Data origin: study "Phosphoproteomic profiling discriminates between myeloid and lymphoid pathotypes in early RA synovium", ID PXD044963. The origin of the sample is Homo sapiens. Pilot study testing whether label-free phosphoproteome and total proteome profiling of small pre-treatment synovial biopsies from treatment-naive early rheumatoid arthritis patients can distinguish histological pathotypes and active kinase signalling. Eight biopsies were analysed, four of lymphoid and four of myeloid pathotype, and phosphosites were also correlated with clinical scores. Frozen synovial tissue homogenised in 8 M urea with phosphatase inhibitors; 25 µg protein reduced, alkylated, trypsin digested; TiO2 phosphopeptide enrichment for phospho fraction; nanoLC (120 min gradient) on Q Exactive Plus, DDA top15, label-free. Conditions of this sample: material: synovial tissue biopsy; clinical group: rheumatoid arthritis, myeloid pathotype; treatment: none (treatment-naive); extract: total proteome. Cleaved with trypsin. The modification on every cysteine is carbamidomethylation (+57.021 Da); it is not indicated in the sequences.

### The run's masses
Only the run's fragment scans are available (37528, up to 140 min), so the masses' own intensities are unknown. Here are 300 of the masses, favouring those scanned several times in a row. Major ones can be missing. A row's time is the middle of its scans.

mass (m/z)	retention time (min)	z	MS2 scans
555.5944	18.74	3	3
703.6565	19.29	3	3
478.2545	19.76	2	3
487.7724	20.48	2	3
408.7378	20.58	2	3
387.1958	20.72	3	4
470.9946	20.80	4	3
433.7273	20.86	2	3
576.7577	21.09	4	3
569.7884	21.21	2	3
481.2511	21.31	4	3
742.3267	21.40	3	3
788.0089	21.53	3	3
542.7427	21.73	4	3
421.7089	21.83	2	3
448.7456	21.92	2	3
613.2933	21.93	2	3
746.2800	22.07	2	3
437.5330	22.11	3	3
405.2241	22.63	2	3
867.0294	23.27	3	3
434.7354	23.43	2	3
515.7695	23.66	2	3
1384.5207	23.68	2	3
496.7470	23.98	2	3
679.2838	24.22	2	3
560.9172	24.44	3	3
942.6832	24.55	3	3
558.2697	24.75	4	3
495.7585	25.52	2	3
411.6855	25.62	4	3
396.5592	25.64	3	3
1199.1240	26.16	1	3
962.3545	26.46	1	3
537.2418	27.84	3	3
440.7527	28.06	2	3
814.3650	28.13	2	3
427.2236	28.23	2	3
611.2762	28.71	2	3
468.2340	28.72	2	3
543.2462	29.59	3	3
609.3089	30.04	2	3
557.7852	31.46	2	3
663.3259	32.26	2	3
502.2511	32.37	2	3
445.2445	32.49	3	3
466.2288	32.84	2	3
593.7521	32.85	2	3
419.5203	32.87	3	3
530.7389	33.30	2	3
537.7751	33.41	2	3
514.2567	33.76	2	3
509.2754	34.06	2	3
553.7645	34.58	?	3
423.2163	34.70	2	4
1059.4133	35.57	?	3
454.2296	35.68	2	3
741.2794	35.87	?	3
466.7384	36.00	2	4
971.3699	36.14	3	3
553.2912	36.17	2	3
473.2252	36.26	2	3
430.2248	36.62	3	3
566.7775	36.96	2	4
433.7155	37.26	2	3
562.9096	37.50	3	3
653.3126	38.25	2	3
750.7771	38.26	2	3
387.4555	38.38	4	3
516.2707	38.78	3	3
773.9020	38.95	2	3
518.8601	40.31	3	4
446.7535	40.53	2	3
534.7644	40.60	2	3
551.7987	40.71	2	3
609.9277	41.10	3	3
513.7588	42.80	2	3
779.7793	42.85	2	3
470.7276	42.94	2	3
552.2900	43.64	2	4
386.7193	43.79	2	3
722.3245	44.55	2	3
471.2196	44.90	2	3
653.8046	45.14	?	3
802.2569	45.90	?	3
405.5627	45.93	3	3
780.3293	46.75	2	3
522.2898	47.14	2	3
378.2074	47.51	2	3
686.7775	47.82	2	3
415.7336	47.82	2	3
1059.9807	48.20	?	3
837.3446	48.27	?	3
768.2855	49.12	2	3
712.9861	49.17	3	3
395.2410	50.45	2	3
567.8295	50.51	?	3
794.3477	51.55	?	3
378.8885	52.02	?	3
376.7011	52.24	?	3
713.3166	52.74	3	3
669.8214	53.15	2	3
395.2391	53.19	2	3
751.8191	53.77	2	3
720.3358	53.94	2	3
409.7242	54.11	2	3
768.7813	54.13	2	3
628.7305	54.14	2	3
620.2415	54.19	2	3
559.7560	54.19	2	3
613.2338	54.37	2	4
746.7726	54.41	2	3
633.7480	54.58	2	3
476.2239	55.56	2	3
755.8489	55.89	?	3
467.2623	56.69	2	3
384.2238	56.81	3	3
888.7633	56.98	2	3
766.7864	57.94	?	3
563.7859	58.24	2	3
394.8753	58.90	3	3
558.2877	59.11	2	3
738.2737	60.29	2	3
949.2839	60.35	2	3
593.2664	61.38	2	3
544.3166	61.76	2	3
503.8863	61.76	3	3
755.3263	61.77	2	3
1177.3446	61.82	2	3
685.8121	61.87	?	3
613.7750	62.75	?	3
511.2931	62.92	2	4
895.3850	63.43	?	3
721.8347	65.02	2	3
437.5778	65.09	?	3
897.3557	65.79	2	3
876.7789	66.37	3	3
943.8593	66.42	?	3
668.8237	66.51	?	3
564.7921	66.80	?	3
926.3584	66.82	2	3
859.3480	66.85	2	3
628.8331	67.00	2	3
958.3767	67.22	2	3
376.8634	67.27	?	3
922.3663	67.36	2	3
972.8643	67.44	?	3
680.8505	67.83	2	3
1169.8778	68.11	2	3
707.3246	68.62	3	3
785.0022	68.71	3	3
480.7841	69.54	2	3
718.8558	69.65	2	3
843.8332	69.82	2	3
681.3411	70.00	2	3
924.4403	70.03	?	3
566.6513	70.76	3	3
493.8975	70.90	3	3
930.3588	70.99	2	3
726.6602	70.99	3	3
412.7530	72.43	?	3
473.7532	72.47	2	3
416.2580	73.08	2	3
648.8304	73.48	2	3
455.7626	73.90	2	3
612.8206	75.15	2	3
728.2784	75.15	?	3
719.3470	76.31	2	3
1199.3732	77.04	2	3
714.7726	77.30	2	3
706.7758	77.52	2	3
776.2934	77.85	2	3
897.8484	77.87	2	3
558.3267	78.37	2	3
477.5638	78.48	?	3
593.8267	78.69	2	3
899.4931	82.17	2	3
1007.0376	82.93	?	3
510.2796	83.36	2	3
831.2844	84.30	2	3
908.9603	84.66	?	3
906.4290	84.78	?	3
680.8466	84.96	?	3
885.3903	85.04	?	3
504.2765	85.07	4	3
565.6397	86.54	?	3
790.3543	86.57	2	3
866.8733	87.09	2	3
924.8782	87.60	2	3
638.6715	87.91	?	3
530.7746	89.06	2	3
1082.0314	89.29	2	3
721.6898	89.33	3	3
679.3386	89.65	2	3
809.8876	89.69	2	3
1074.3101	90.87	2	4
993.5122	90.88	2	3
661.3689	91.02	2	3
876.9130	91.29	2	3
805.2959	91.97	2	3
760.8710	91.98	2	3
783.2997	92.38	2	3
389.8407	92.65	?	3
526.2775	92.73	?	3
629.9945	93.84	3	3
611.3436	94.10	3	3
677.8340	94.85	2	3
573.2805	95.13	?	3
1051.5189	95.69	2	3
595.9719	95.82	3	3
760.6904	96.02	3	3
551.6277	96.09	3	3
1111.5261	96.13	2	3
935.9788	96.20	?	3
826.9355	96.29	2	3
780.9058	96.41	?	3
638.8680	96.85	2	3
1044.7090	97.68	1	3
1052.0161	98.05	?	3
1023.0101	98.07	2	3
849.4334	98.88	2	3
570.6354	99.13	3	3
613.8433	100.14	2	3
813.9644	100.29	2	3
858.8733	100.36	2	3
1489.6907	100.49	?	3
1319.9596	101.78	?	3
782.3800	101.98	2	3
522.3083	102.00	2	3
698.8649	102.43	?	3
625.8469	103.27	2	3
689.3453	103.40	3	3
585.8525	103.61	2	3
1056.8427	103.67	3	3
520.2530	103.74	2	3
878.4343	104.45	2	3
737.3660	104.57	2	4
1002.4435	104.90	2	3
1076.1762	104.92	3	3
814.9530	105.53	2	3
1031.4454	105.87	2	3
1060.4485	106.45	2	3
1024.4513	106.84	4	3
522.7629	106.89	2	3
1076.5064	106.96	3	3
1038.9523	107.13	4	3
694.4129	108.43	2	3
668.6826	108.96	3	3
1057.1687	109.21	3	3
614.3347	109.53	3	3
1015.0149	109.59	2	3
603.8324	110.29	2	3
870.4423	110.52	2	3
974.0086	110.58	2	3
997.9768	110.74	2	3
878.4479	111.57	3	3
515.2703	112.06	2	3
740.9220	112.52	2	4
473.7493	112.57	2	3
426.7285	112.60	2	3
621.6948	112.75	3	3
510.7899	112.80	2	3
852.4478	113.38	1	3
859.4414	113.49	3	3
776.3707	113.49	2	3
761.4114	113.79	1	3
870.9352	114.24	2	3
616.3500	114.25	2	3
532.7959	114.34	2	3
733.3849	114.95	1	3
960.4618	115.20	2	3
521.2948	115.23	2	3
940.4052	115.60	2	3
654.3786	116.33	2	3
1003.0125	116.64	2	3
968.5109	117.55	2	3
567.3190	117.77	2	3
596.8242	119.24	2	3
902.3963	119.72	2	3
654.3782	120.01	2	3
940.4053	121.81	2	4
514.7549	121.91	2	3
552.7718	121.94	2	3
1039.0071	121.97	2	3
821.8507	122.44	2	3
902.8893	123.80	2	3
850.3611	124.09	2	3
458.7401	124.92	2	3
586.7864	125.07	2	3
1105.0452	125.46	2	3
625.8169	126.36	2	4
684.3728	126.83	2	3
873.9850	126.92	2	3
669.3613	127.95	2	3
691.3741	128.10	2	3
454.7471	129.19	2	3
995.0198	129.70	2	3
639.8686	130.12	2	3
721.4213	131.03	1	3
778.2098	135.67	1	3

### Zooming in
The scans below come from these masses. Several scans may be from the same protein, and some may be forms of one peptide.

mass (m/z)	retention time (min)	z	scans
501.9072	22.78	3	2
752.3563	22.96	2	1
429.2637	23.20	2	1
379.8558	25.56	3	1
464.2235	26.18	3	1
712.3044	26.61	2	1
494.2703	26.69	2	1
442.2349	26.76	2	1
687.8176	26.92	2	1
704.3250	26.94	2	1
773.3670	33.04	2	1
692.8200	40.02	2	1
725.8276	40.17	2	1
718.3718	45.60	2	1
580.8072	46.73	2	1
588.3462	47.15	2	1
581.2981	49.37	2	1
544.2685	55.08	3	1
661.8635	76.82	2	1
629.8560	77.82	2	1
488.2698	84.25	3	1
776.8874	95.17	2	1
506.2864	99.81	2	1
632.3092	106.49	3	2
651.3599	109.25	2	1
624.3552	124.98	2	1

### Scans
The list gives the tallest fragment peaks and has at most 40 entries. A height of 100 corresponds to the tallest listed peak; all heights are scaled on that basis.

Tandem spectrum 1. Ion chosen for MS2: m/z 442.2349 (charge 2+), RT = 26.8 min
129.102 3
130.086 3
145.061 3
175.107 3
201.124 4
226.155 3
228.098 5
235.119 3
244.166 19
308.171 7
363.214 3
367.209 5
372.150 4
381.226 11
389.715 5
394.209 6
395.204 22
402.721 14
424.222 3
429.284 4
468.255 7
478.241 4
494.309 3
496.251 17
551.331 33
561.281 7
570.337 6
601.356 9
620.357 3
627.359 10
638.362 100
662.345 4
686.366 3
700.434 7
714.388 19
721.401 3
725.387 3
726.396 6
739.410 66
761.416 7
Putative peptide: (carb)-TTSGIHPK (confidence 85%)
Labelled peaks:
638.362: y6
739.410: y7
551.331: y5
395.204: internal-SGIH
244.166: y2
381.226: y3
308.171: internal-GIH
228.098: b2-H2O
372.150: b4-H2O
129.102: y1-H2O
363.214: y3-H2O
620.357: y6-H2O
226.155: y2-H2O
145.061: b1
130.086: y1-NH3
235.119: internal-HP
494.309: y4
721.401: y7-H2O

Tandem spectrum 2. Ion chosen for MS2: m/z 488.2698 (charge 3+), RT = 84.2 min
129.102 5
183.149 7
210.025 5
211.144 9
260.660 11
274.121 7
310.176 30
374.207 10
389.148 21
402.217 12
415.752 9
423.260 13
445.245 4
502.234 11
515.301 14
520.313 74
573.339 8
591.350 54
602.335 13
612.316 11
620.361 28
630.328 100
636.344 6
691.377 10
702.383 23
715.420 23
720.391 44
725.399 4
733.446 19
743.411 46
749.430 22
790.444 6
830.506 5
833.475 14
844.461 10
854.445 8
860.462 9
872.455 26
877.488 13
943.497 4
Putative peptide: KICLDLQ(deam)APLYK (confidence 99%)
Labelled peaks:
630.328: b5
520.313: y4
591.350: y5
743.411: b6
720.391: y6
310.176: y2
872.455: b7
715.420: a6
389.148: internal-CLD
515.301: b4
833.475: y7
602.335: a5
423.260: y3
402.217: b3
260.660: y4++
502.234: internal-ICLD
612.316: b5-H2O
844.461: a7
374.207: internal-PLY
211.144: internal-PL
854.445: b7-H2O
183.149: internal-PL-CO
274.121: internal-IC
129.102: y1-H2O
725.399: b6-H2O
445.245: internal-APLY
943.497: b8

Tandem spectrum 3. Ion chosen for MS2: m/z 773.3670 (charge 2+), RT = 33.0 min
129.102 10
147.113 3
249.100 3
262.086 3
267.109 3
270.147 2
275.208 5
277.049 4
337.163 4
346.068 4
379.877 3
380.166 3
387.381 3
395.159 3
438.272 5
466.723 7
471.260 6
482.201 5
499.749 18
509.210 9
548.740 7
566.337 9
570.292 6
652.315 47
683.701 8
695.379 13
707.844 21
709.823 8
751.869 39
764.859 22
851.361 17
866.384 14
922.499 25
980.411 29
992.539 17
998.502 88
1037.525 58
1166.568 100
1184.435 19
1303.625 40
Putative peptide: (carb)-AQHEDQVEQYKK (confidence 70%)
Labelled peaks:
1166.568: y9
1037.525: y8
652.315: y10++
1303.625: y10
980.411: b8
922.499: y7
764.859: parent-NH3++
851.361: b7
695.379: y5
129.102: y1-H2O
509.210: b4
275.208: y2
438.272: y3
147.113: y1
380.166: b3
267.109: internal-HE
249.100: internal-HE-H2O

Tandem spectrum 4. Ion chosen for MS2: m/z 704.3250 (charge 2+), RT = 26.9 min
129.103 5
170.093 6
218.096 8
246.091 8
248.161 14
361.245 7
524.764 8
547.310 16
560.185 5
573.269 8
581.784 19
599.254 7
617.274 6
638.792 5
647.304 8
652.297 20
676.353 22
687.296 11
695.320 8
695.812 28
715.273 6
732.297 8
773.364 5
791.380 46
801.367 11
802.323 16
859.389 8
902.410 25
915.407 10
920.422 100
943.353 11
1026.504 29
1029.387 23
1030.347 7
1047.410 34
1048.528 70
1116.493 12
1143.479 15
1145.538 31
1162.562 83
Putative peptide: NMNKEDEGEITK (confidence 99%)
Labelled peaks:
920.422: y8
1162.562: y10
1048.528: y9
791.380: y7
1047.410: b9
1145.538: y10-NH3
695.812: parent-NH3++
902.410: y8-H2O
676.353: y6
581.784: y10++
547.310: y5
248.161: y2
732.297: b6
524.764: y9++
695.320: parent-H2O++
647.304: y11++
218.096: a2
246.091: b2
573.269: y10-NH3++
361.245: y3
617.274: b5
715.273: b6-NH3
638.792: y11-NH3++
129.103: y1-H2O
773.364: y7-H2O

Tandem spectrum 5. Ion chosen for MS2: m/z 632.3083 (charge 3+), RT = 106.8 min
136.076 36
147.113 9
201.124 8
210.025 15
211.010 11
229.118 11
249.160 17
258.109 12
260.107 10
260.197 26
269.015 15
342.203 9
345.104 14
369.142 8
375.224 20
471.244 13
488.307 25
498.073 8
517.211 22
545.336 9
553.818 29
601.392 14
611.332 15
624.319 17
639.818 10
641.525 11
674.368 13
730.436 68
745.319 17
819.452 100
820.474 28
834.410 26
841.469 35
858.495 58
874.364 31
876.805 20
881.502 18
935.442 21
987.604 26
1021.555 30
Putative peptide: MQQQ(deam)LDEYQELLDIK (confidence 60%); alternatively MQQ(deam)QLDEYQELLDIK (confidence 35%)
Labelled peaks under the best match:
730.436: y6
858.495: y7
136.076: imm(Y)
841.469: y7-NH3
874.364: b7
1021.555: y8
260.197: y2
488.307: y4
517.211: b4
375.224: y3
624.319: y10-H2O++
745.319: b6
601.392: y5
471.244: internal-ELLD
258.109: internal-QQ(deam)
229.118: internal-LD
260.107: b2
147.113: y1
342.203: internal-LLD
201.124: internal-LD-CO

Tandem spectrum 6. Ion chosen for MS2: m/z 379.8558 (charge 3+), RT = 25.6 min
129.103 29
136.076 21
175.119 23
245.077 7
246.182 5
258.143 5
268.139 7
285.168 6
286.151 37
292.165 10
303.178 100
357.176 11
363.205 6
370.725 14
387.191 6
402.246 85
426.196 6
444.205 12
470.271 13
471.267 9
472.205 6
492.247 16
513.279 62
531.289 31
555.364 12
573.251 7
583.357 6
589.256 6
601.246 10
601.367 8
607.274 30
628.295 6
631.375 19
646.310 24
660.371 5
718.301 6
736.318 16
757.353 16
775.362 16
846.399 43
Putative peptide: YKAEDEVQR (confidence 99%)
Labelled peaks:
303.178: y2
402.246: y3
513.279: y4-H2O
846.399: y7
286.151: y2-NH3
531.289: y4
607.274: b5
646.310: y5
175.119: y1
136.076: imm(Y)
757.353: y6-H2O
775.362: y6
736.318: b6
492.247: b4
357.176: internal-EVQ
292.165: b2
245.077: internal-ED
285.168: y2-H2O
472.205: internal-DEVQ
589.256: b5-H2O
363.205: b3
718.301: b6-H2O

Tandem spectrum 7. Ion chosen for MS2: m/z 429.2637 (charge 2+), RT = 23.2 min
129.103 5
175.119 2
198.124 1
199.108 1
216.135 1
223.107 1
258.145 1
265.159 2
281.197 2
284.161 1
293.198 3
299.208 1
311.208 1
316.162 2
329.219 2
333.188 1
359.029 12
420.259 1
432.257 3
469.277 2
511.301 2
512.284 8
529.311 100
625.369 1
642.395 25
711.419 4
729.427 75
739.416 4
Putative peptide: KSIPVSAR (confidence 99%)
Labelled peaks:
529.311: y5
729.427: y7
642.395: y6
512.284: y5-NH3
711.419: y7-H2O
432.257: y4
329.219: b3
265.159: y5++
175.119: y1
511.301: y5-H2O
316.162: y3-NH3
333.188: y3
311.208: b3-H2O
198.124: b2-H2O
284.161: internal-PVS
258.145: internal-VSA
199.108: b2-NH3
625.369: y6-NH3
216.135: b2
420.259: parent-H2O++

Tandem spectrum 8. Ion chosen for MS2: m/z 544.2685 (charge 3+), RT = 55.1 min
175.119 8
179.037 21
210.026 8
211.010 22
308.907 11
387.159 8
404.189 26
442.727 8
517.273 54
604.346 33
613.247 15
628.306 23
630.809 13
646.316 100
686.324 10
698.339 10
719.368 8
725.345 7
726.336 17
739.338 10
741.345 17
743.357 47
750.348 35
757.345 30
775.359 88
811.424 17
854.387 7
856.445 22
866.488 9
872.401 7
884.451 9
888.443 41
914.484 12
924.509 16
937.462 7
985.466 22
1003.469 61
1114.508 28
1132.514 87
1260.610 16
Putative peptide: LQEKEDLQ(deam)ELNDR (confidence 99%)
Labelled peaks:
646.316: y5
775.359: y6
1132.514: y9
1003.469: y8
517.273: y4
743.357: b6
888.443: y7
750.348: y12-H2O++
757.345: y6-H2O
404.189: y3
628.306: y5-H2O
856.445: b7
726.336: b6-NH3
1260.610: y10
630.809: y10++
686.324: y11-H2O++
175.119: y1
387.159: y3-NH3
725.345: b6-H2O

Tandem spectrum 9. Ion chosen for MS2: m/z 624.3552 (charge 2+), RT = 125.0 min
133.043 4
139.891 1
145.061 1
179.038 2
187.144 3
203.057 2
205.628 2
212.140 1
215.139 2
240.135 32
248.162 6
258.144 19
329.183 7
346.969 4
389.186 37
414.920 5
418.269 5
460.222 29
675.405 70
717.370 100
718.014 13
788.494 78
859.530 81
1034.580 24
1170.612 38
Putative peptide: (carb)-TLMALGSLAVTK (confidence 90%)
Labelled peaks:
717.370: b7
859.530: y9
788.494: y8
675.405: y7
389.186: b3
240.135: b2-H2O
460.222: b4
258.144: b2
329.183: internal-ALGS
248.162: y2
418.269: y4
145.061: b1

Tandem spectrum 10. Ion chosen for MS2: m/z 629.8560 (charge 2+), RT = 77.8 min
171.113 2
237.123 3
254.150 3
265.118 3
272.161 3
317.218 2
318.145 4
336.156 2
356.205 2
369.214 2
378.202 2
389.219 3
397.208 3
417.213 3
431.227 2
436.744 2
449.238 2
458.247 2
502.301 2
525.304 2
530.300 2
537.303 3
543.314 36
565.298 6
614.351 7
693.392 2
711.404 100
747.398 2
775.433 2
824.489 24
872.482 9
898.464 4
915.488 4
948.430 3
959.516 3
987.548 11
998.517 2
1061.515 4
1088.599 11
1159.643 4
Putative peptide: VATYLPAPEGLK (confidence 99%)
Labelled peaks:
711.404: y7
543.314: y5
824.489: y8
1088.599: y10
987.548: y9
614.351: y6
565.298: internal-PAPEGL
1159.643: y11
318.145: internal-ATY-H2O
265.118: internal-TY
417.213: b4-H2O
237.123: internal-TY-CO
397.208: internal-PEGL
272.161: b3
254.150: b3-H2O
317.218: y3
449.238: internal-ATYL
693.392: y7-H2O
336.156: internal-ATY
525.304: y5-H2O
378.202: internal-TYL
356.205: y7++
171.113: b2
530.300: b5-H2O

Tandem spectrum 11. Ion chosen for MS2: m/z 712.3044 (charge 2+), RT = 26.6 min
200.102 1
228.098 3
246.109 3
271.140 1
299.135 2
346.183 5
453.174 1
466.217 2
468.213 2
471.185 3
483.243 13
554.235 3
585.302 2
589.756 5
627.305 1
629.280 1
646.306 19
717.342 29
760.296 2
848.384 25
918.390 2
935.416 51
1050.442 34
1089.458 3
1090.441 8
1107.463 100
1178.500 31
Putative peptide: SGTAGDSMAYHNGR (confidence 99%)
Labelled peaks:
1107.463: y10
935.416: y8
1050.442: y9
1178.500: y11
717.342: y6
848.384: y7
646.306: y5
483.243: y4
1090.441: y10-NH3
589.756: y11++
346.183: y3
554.235: y10++
228.098: b3-H2O
246.109: b3
1089.458: y10-H2O
471.185: b6-H2O
918.390: y8-NH3
468.213: y8++
466.217: y4-NH3
299.135: b4-H2O
760.296: b9-H2O
629.280: y5-NH3

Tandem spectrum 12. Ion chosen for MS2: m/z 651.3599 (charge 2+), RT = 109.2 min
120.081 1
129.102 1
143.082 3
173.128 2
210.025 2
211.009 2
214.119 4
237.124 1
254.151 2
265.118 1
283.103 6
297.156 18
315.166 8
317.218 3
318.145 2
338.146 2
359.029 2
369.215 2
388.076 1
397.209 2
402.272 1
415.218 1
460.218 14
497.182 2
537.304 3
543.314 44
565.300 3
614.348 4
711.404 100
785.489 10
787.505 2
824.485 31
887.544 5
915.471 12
Against scan 10, this peptide measures about 43.01 Da heavier. Shared peaks include scan 10's y3, y5, y6, y7 and y8. Moved by the same mass: scan 10's b2 to 214.119, b3 to 315.166.
Putative peptide: (carb)-VATYLPAPEGLK (confidence 90%)
Labelled peaks:
711.404: y7
543.314: y5
824.485: y8
297.156: b3-H2O
460.218: b4-H2O
315.166: b3
614.348: y6
214.119: b2
317.218: y3
565.300: internal-PAPEGL
143.082: b1
397.209: internal-PEGL
237.124: internal-TY-CO
265.118: internal-TY
129.102: y1-H2O

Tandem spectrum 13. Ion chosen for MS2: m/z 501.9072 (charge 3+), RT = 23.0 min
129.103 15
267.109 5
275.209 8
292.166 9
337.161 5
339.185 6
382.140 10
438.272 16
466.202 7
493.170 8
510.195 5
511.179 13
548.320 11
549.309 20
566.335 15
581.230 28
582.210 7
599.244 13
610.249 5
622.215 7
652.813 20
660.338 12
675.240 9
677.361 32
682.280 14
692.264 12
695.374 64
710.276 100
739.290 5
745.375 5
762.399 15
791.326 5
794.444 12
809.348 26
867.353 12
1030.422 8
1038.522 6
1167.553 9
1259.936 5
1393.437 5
Putative peptide: AQHEDQ(deam)VEQYKK (confidence 98%)
Labelled peaks:
710.276: b6
695.374: y5
677.361: y5-H2O
581.230: b5
809.348: b7
652.813: y10++
549.309: y4-NH3
438.272: y3
566.335: y4
129.103: y1-H2O
682.280: a6
511.179: internal-HEDQ(deam)
794.444: y6
692.264: b6-H2O
548.320: y4-H2O
382.140: internal-HED
1167.553: y9
292.166: internal-YK
275.209: y2
466.202: b4
339.185: y5-H2O++
1038.522: y8
267.109: internal-HE
510.195: internal-QHED
791.326: b7-H2O
337.161: b3

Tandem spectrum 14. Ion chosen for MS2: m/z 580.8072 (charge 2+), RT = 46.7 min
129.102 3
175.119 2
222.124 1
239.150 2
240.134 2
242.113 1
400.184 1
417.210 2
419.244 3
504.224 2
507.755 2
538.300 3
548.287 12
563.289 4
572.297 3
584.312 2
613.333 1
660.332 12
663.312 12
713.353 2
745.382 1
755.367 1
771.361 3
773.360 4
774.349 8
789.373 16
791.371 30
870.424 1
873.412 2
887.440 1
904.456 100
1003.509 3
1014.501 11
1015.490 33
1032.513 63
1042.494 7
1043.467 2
Putative peptide: KQLQDEMLR (confidence 99%)
Labelled peaks:
904.456: y7
1032.513: y8
1015.490: y8-NH3
791.371: y6
548.287: y4
663.312: y5
1014.501: y8-H2O
774.349: y6-NH3
773.360: y6-H2O
572.297: parent-NH3++
419.244: y3
507.755: y8-H2O++
175.119: y1
239.150: b2-H2O
240.134: b2-NH3
873.412: b7
613.333: b5

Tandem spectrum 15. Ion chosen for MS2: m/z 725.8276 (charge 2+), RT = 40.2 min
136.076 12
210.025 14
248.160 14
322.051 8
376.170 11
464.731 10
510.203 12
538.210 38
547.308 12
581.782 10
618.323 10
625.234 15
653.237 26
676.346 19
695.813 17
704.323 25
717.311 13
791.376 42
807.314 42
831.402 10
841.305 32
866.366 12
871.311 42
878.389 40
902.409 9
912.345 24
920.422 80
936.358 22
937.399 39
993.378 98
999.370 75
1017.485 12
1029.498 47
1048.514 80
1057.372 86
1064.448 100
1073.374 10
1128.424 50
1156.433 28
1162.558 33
Relative to scan 4, this peptide measures about 43.01 Da heavier. Shared peaks include scan 4's y2, y5, y6, y7, y8, y9, y10 and y10++.
Putative peptide: (carb)-NMNKEDEGEITK (confidence 90%)
Labelled peaks:
920.422: y8
1048.514: y9
791.376: y7
1162.558: y10
676.346: y6
248.160: y2
717.311: parent-NH3++
547.308: y5
1073.374: b9-NH3
581.782: y10++
902.409: y8-H2O

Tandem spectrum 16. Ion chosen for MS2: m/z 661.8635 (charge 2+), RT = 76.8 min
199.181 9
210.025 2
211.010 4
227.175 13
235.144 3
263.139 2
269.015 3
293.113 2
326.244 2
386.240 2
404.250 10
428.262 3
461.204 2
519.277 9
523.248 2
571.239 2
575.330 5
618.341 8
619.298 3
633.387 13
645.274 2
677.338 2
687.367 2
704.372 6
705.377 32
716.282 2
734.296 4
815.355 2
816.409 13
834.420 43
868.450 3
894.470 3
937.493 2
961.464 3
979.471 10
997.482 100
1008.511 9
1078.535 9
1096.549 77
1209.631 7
Putative peptide: LLVYESVDGTVK (confidence 99%)
Labelled peaks:
997.482: y9
1096.549: y10
834.420: y8
705.377: b6
227.175: b2
816.409: y8-H2O
979.471: y9-H2O
404.250: y4
199.181: a2
1078.535: y10-H2O
519.277: y5
1209.631: y11
235.144: internal-VY-CO
326.244: b3
687.367: b6-H2O
386.240: y4-H2O
293.113: internal-YE
263.139: internal-VY

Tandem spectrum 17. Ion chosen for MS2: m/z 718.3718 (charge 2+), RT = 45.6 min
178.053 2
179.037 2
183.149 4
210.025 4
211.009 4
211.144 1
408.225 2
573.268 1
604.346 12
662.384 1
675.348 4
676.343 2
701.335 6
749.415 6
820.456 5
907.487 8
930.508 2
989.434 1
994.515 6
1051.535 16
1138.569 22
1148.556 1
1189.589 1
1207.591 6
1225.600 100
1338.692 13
Putative peptide: PISSGSSASSVTVTR (confidence 99%)
Labelled peaks:
1225.600: y13
1138.569: y12
1051.535: y11
1338.692: y14
907.487: y9
1207.591: y13-H2O
994.515: y10
749.415: y7
820.456: y8
183.149: a2
211.144: b2
662.384: y6

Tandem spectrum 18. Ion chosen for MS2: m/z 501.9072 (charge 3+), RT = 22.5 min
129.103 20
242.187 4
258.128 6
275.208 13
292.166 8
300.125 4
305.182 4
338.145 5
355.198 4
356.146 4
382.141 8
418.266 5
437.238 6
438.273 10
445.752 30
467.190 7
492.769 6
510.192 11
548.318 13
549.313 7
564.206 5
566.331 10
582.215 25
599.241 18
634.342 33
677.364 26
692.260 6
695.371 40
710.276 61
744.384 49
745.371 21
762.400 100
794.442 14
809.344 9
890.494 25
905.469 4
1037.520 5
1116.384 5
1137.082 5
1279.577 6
Same precursor as scan 13. A modification may sit on another residue here, which would move the fragments between the two sites. Recurring here: that scan's b6, b7, y2, y3, y4, y5 and y6.
Putative peptide: AQ(deam)HEDQVEQYKK (confidence 95%)
Labelled peaks:
710.276: b6
695.371: y5
677.364: y5-H2O
582.215: b5
129.103: y1-H2O
794.442: y6
548.318: y4-H2O
275.208: y2
510.192: internal-HEDQ
566.331: y4
438.273: y3
809.344: b7
467.190: b4
692.260: b6-H2O
338.145: b3
1037.520: y8
564.206: b5-H2O
905.469: y7-NH3

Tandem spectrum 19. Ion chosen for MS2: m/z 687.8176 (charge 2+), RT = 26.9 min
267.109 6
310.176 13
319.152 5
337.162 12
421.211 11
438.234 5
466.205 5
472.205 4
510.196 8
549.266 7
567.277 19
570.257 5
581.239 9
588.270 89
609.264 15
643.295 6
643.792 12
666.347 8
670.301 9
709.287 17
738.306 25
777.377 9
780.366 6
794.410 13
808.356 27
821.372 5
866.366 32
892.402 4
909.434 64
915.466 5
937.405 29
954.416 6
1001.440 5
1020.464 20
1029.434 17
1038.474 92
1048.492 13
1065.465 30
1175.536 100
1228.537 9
Against scan 13, the neutral mass is about 129.08 Da lighter. Recurring here: that scan's b3, b4 and b5. Shifted by that mass, divided by the ion's charge: scan 13's y8 to 909.434 (y7 here), y9 to 1038.474 (y8 here), y10++ to 588.270 (y9++ here).
Putative peptide: AQHEDQVEQYK (confidence 99%)
Labelled peaks:
1175.536: y9
1038.474: y8
588.270: y9++
909.434: y7
1065.465: b9
937.405: b8
808.356: b7
1020.464: y8-H2O
567.277: y4
709.287: b6
794.410: y6
310.176: y2
643.792: y10-NH3++
337.162: b3
421.211: y3-NH3
1228.537: b10
777.377: y6-NH3
581.239: b5
666.347: y5
510.196: internal-QHED
549.266: y4-H2O
780.366: a7
267.109: internal-HE
643.295: y10-H2O++
319.152: b3-H2O
466.205: b4
438.234: y3
472.205: internal-EDQV
892.402: y7-NH3

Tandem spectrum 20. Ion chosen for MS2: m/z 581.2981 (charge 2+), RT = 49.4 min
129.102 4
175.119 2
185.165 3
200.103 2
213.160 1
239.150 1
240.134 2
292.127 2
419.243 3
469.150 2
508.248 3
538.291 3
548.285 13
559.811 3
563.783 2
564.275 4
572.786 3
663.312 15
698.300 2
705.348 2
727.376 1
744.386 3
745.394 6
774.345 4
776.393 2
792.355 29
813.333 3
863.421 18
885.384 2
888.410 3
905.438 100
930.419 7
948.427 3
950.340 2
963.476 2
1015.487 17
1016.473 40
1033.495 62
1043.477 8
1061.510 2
Relative to scan 14, the neutral mass is about 0.98 Da heavier. Recurring here: scan 14's y1, y3, y4 and y5. Shifted by that mass: that scan's y6 to 792.355, y7 to 905.438, y8 to 1033.495.
Putative peptide: KQLQ(deam)DEMLR (confidence 99%)
Labelled peaks:
905.438: y7
1033.495: y8
1016.473: y8-NH3
792.355: y6
1015.487: y8-H2O
663.312: y5
548.285: y4
774.345: y6-H2O
508.248: y8-H2O++
419.243: y3
572.786: parent-NH3++
888.410: y7-NH3
240.134: b2-NH3
175.119: y1
239.150: b2-H2O

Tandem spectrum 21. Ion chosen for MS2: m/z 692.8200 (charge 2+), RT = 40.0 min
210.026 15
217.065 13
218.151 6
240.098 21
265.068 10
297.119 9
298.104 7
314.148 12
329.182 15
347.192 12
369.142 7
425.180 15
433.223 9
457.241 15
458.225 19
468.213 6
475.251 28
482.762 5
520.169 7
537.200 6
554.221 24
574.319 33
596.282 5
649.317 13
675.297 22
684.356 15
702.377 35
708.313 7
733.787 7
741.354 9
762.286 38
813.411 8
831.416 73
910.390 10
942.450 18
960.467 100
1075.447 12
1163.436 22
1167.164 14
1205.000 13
Putative peptide: (pyro)-QQGQEEQVQEAK (confidence 99%)
Labelled peaks:
960.467: y8
831.416: y7
702.377: y6
574.319: y5
475.251: y4
554.221: b5
240.098: b2
458.225: y4-NH3
942.450: y8-H2O
425.180: b4
329.182: y3-H2O
457.241: y4-H2O
347.192: y3
314.148: internal-QGQ
910.390: b8
297.119: b3
813.411: y7-H2O
218.151: y2
537.200: b5-NH3

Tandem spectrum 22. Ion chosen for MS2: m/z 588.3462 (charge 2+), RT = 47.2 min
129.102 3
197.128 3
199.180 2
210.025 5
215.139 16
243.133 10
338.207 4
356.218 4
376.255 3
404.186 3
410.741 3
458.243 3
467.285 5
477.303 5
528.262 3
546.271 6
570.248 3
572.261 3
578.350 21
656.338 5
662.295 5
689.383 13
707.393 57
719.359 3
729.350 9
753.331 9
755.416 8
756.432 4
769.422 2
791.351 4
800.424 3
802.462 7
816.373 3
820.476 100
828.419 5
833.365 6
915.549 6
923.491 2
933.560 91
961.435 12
Putative peptide: EIILETTTKK (confidence 99%)
Labelled peaks:
820.476: y7
933.560: y8
707.393: y6
578.350: y5
215.139: a2
689.383: y6-H2O
243.133: b2
802.462: y7-H2O
915.549: y8-H2O
477.303: y4
467.285: y8++
356.218: b3
338.207: b3-H2O
376.255: y3
129.102: y1-H2O
410.741: y7++

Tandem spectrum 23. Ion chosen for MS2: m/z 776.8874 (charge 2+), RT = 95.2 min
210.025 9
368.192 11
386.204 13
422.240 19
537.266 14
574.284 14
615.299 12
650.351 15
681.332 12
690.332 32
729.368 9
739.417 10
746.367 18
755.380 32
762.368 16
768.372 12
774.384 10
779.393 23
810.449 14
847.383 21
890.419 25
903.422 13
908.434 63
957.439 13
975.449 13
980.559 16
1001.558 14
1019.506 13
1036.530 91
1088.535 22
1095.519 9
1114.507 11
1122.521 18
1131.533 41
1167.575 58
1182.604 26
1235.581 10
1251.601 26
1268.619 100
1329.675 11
Putative peptide: (carb)-LQTMKEELDFQK (confidence 90%)
Labelled peaks:
1268.619: y10
1036.530: y8
908.434: y7
1167.575: y9
1131.533: b9
690.332: y11-NH3++
1251.601: y10-NH3
890.419: y7-H2O
779.393: y6
422.240: y3
762.368: y6-NH3
650.351: y5
537.266: y4
1019.506: y8-NH3
903.422: b7
386.204: b3
768.372: parent-NH3++
1114.507: b9-NH3
368.192: b3-H2O
774.384: b6

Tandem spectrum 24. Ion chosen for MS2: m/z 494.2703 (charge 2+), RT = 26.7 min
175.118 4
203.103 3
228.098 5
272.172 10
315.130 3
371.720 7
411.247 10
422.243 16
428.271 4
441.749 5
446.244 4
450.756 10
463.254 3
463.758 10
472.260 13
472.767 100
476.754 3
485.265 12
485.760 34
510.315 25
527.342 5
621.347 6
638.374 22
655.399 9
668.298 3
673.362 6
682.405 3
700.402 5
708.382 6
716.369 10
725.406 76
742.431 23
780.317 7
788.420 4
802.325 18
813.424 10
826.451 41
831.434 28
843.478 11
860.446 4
Putative peptide: (carb)-TTSQVRPR (confidence 90%)
Labelled peaks:
725.406: y6-NH3
826.451: y7-NH3
485.760: parent-NH3++
510.315: y4-NH3
742.431: y6
638.374: y5-NH3
422.243: y7++
485.265: parent-H2O++
843.478: y7
411.247: y3-NH3
813.424: b7
716.369: b6
272.172: y2
655.399: y5
371.720: y6++
527.342: y4
228.098: b2-H2O
175.118: y1
428.271: y3
315.130: b3-H2O

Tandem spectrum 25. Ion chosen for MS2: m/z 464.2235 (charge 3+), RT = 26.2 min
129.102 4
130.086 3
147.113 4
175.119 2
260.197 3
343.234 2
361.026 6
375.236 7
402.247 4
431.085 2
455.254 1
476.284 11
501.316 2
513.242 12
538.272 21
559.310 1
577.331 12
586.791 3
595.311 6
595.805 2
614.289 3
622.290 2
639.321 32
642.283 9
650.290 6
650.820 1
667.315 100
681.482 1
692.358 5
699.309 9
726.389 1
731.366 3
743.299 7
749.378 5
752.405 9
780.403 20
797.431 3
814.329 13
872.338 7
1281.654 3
Putative peptide: PRDSGEGDTTSLR (confidence 99%)
Labelled peaks:
814.329: b8
577.331: y5
513.242: b5
476.284: y4
642.283: b6
699.309: b7
375.236: y3
749.378: y7
692.358: y6
731.366: y7-H2O
614.289: a6
175.119: y1

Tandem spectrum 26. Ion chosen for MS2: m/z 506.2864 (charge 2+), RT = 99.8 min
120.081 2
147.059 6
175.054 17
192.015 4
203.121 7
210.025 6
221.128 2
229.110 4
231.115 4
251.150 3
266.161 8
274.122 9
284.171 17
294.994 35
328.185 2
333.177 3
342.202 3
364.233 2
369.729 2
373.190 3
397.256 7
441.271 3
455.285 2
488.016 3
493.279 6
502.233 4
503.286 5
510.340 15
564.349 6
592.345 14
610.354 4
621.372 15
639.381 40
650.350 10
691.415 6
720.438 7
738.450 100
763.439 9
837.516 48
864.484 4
Putative peptide: (carb)-MVVELLHK (confidence 90%)
Labelled peaks:
738.450: y6
837.516: y7
639.381: y5
175.054: b1
284.171: y2
510.340: y4
621.372: y5-H2O
274.122: b2
266.161: y2-H2O
720.438: y6-H2O
397.256: y3
493.279: internal-ELLH
147.059: a1
502.233: b4
342.202: internal-VEL
441.271: internal-VVEL
373.190: b3
251.150: internal-LH
369.729: y6++
455.285: internal-VELL
364.233: internal-LLH
328.185: internal-VVE

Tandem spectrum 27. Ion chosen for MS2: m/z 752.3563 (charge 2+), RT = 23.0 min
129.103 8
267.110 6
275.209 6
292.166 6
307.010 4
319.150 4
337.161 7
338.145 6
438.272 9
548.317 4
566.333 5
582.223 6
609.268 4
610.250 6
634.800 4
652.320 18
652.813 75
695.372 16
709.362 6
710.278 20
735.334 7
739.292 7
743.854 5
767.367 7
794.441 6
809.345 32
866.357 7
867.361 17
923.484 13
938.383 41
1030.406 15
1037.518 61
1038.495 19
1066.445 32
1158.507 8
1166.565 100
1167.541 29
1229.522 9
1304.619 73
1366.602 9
Same neutral mass as scan 13, in a different charge state and at about the same time. Shared peaks include that scan's b7, y2, y3, y4, y5, y6, y9 and y10++.
Putative peptide: AQHEDQ(deam)VEQYKK (confidence 98%)
Labelled peaks:
652.813: y10++
1304.619: y10
938.383: b8
809.345: b7
1066.445: b9
1167.541: y9
710.278: b6
1038.495: y8
695.372: y5
923.484: y7
1229.522: b10
438.272: y3
129.103: y1-H2O
337.161: b3
275.209: y2
267.110: internal-HE
794.441: y6
292.166: internal-YK
566.333: y4
743.854: parent-NH3++
319.150: b3-H2O
548.317: y4-H2O

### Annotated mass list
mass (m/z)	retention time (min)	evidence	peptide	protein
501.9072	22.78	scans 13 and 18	AQHEDQ(deam)VEQYKK	LMNA
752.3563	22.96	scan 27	AQHEDQ(deam)VEQYKK	LMNA
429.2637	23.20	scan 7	KSIPVSAR	TNC
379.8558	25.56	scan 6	YKAEDEVQR	HSPA1A (or a close relative)
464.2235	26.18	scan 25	PRDSGEGDTTSLR	ANK1
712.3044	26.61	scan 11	SGTAGDSMAYHNGR	TNC
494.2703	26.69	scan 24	(carb)-TTSQVRPR	PF4 (or a close relative)
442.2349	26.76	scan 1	(carb)-TTSGIHPK	PPBP
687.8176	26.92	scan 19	AQHEDQVEQYK	LMNA
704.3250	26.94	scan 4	NMNKEDEGEITK	TNC
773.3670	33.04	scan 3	(carb)-AQHEDQVEQYKK (uncertain)	LMNA, if the peptide is right
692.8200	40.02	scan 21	(pyro)-QQGQEEQVQEAK	ANK1
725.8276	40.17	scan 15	(carb)-NMNKEDEGEITK	TNC
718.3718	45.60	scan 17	PISSGSSASSVTVTR	LMNA
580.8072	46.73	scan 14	KQLQDEMLR	LMNA
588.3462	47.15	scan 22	EIILETTTKK	ANK1
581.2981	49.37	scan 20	KQLQ(deam)DEMLR	LMNA
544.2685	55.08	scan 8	LQEKEDLQ(deam)ELNDR	LMNA
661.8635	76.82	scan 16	LLVYESVDGTVK	TNC
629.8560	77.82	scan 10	VATYLPAPEGLK	TNC
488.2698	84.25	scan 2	KICLDLQ(deam)APLYK	PF4
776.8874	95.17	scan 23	(carb)-LQTMKEELDFQK	LMNA
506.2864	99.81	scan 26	(carb)-MVVELLHK	ANK1
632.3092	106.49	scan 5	MQQQ(deam)LDEYQELLDIK (site uncertain)	LMNA
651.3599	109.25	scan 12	(carb)-VATYLPAPEGLK	TNC
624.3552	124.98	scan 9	(carb)-TLMALGSLAVTK	TAGLN

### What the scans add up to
- Scans 2 and 24: 2 peptides of Platelet factor 4 (PF4, P02776). These scans cover residues 46-53 and 81-92 of its 101 residues. 1 of the peptides could also come from a close relative.
- Scans 4, 7, 10, 11, 12, 15 and 16: 5 peptides of Tenascin (TNC, P24821). These scans cover residues 700-719, 748-759, 1918-1929 and 2107-2120 of its 2201 residues.
- Scans 5, 8, 13, 14, 17, 18, 19, 20, 23 and 27: 7 peptides of Prelamin-A/C (LMNA, P02545). These scans cover residues 29-41, 181-189, 197-208, 250-261, 352-366 and 610-624 of its 664 residues. Scan 3 may belong here too.
- Scans 21, 22, 25 and 26: 4 peptides of Ankyrin-1 (ANK1, P16157). These scans cover residues 60-77, 1159-1171 and 1779-1790 of its 1881 residues.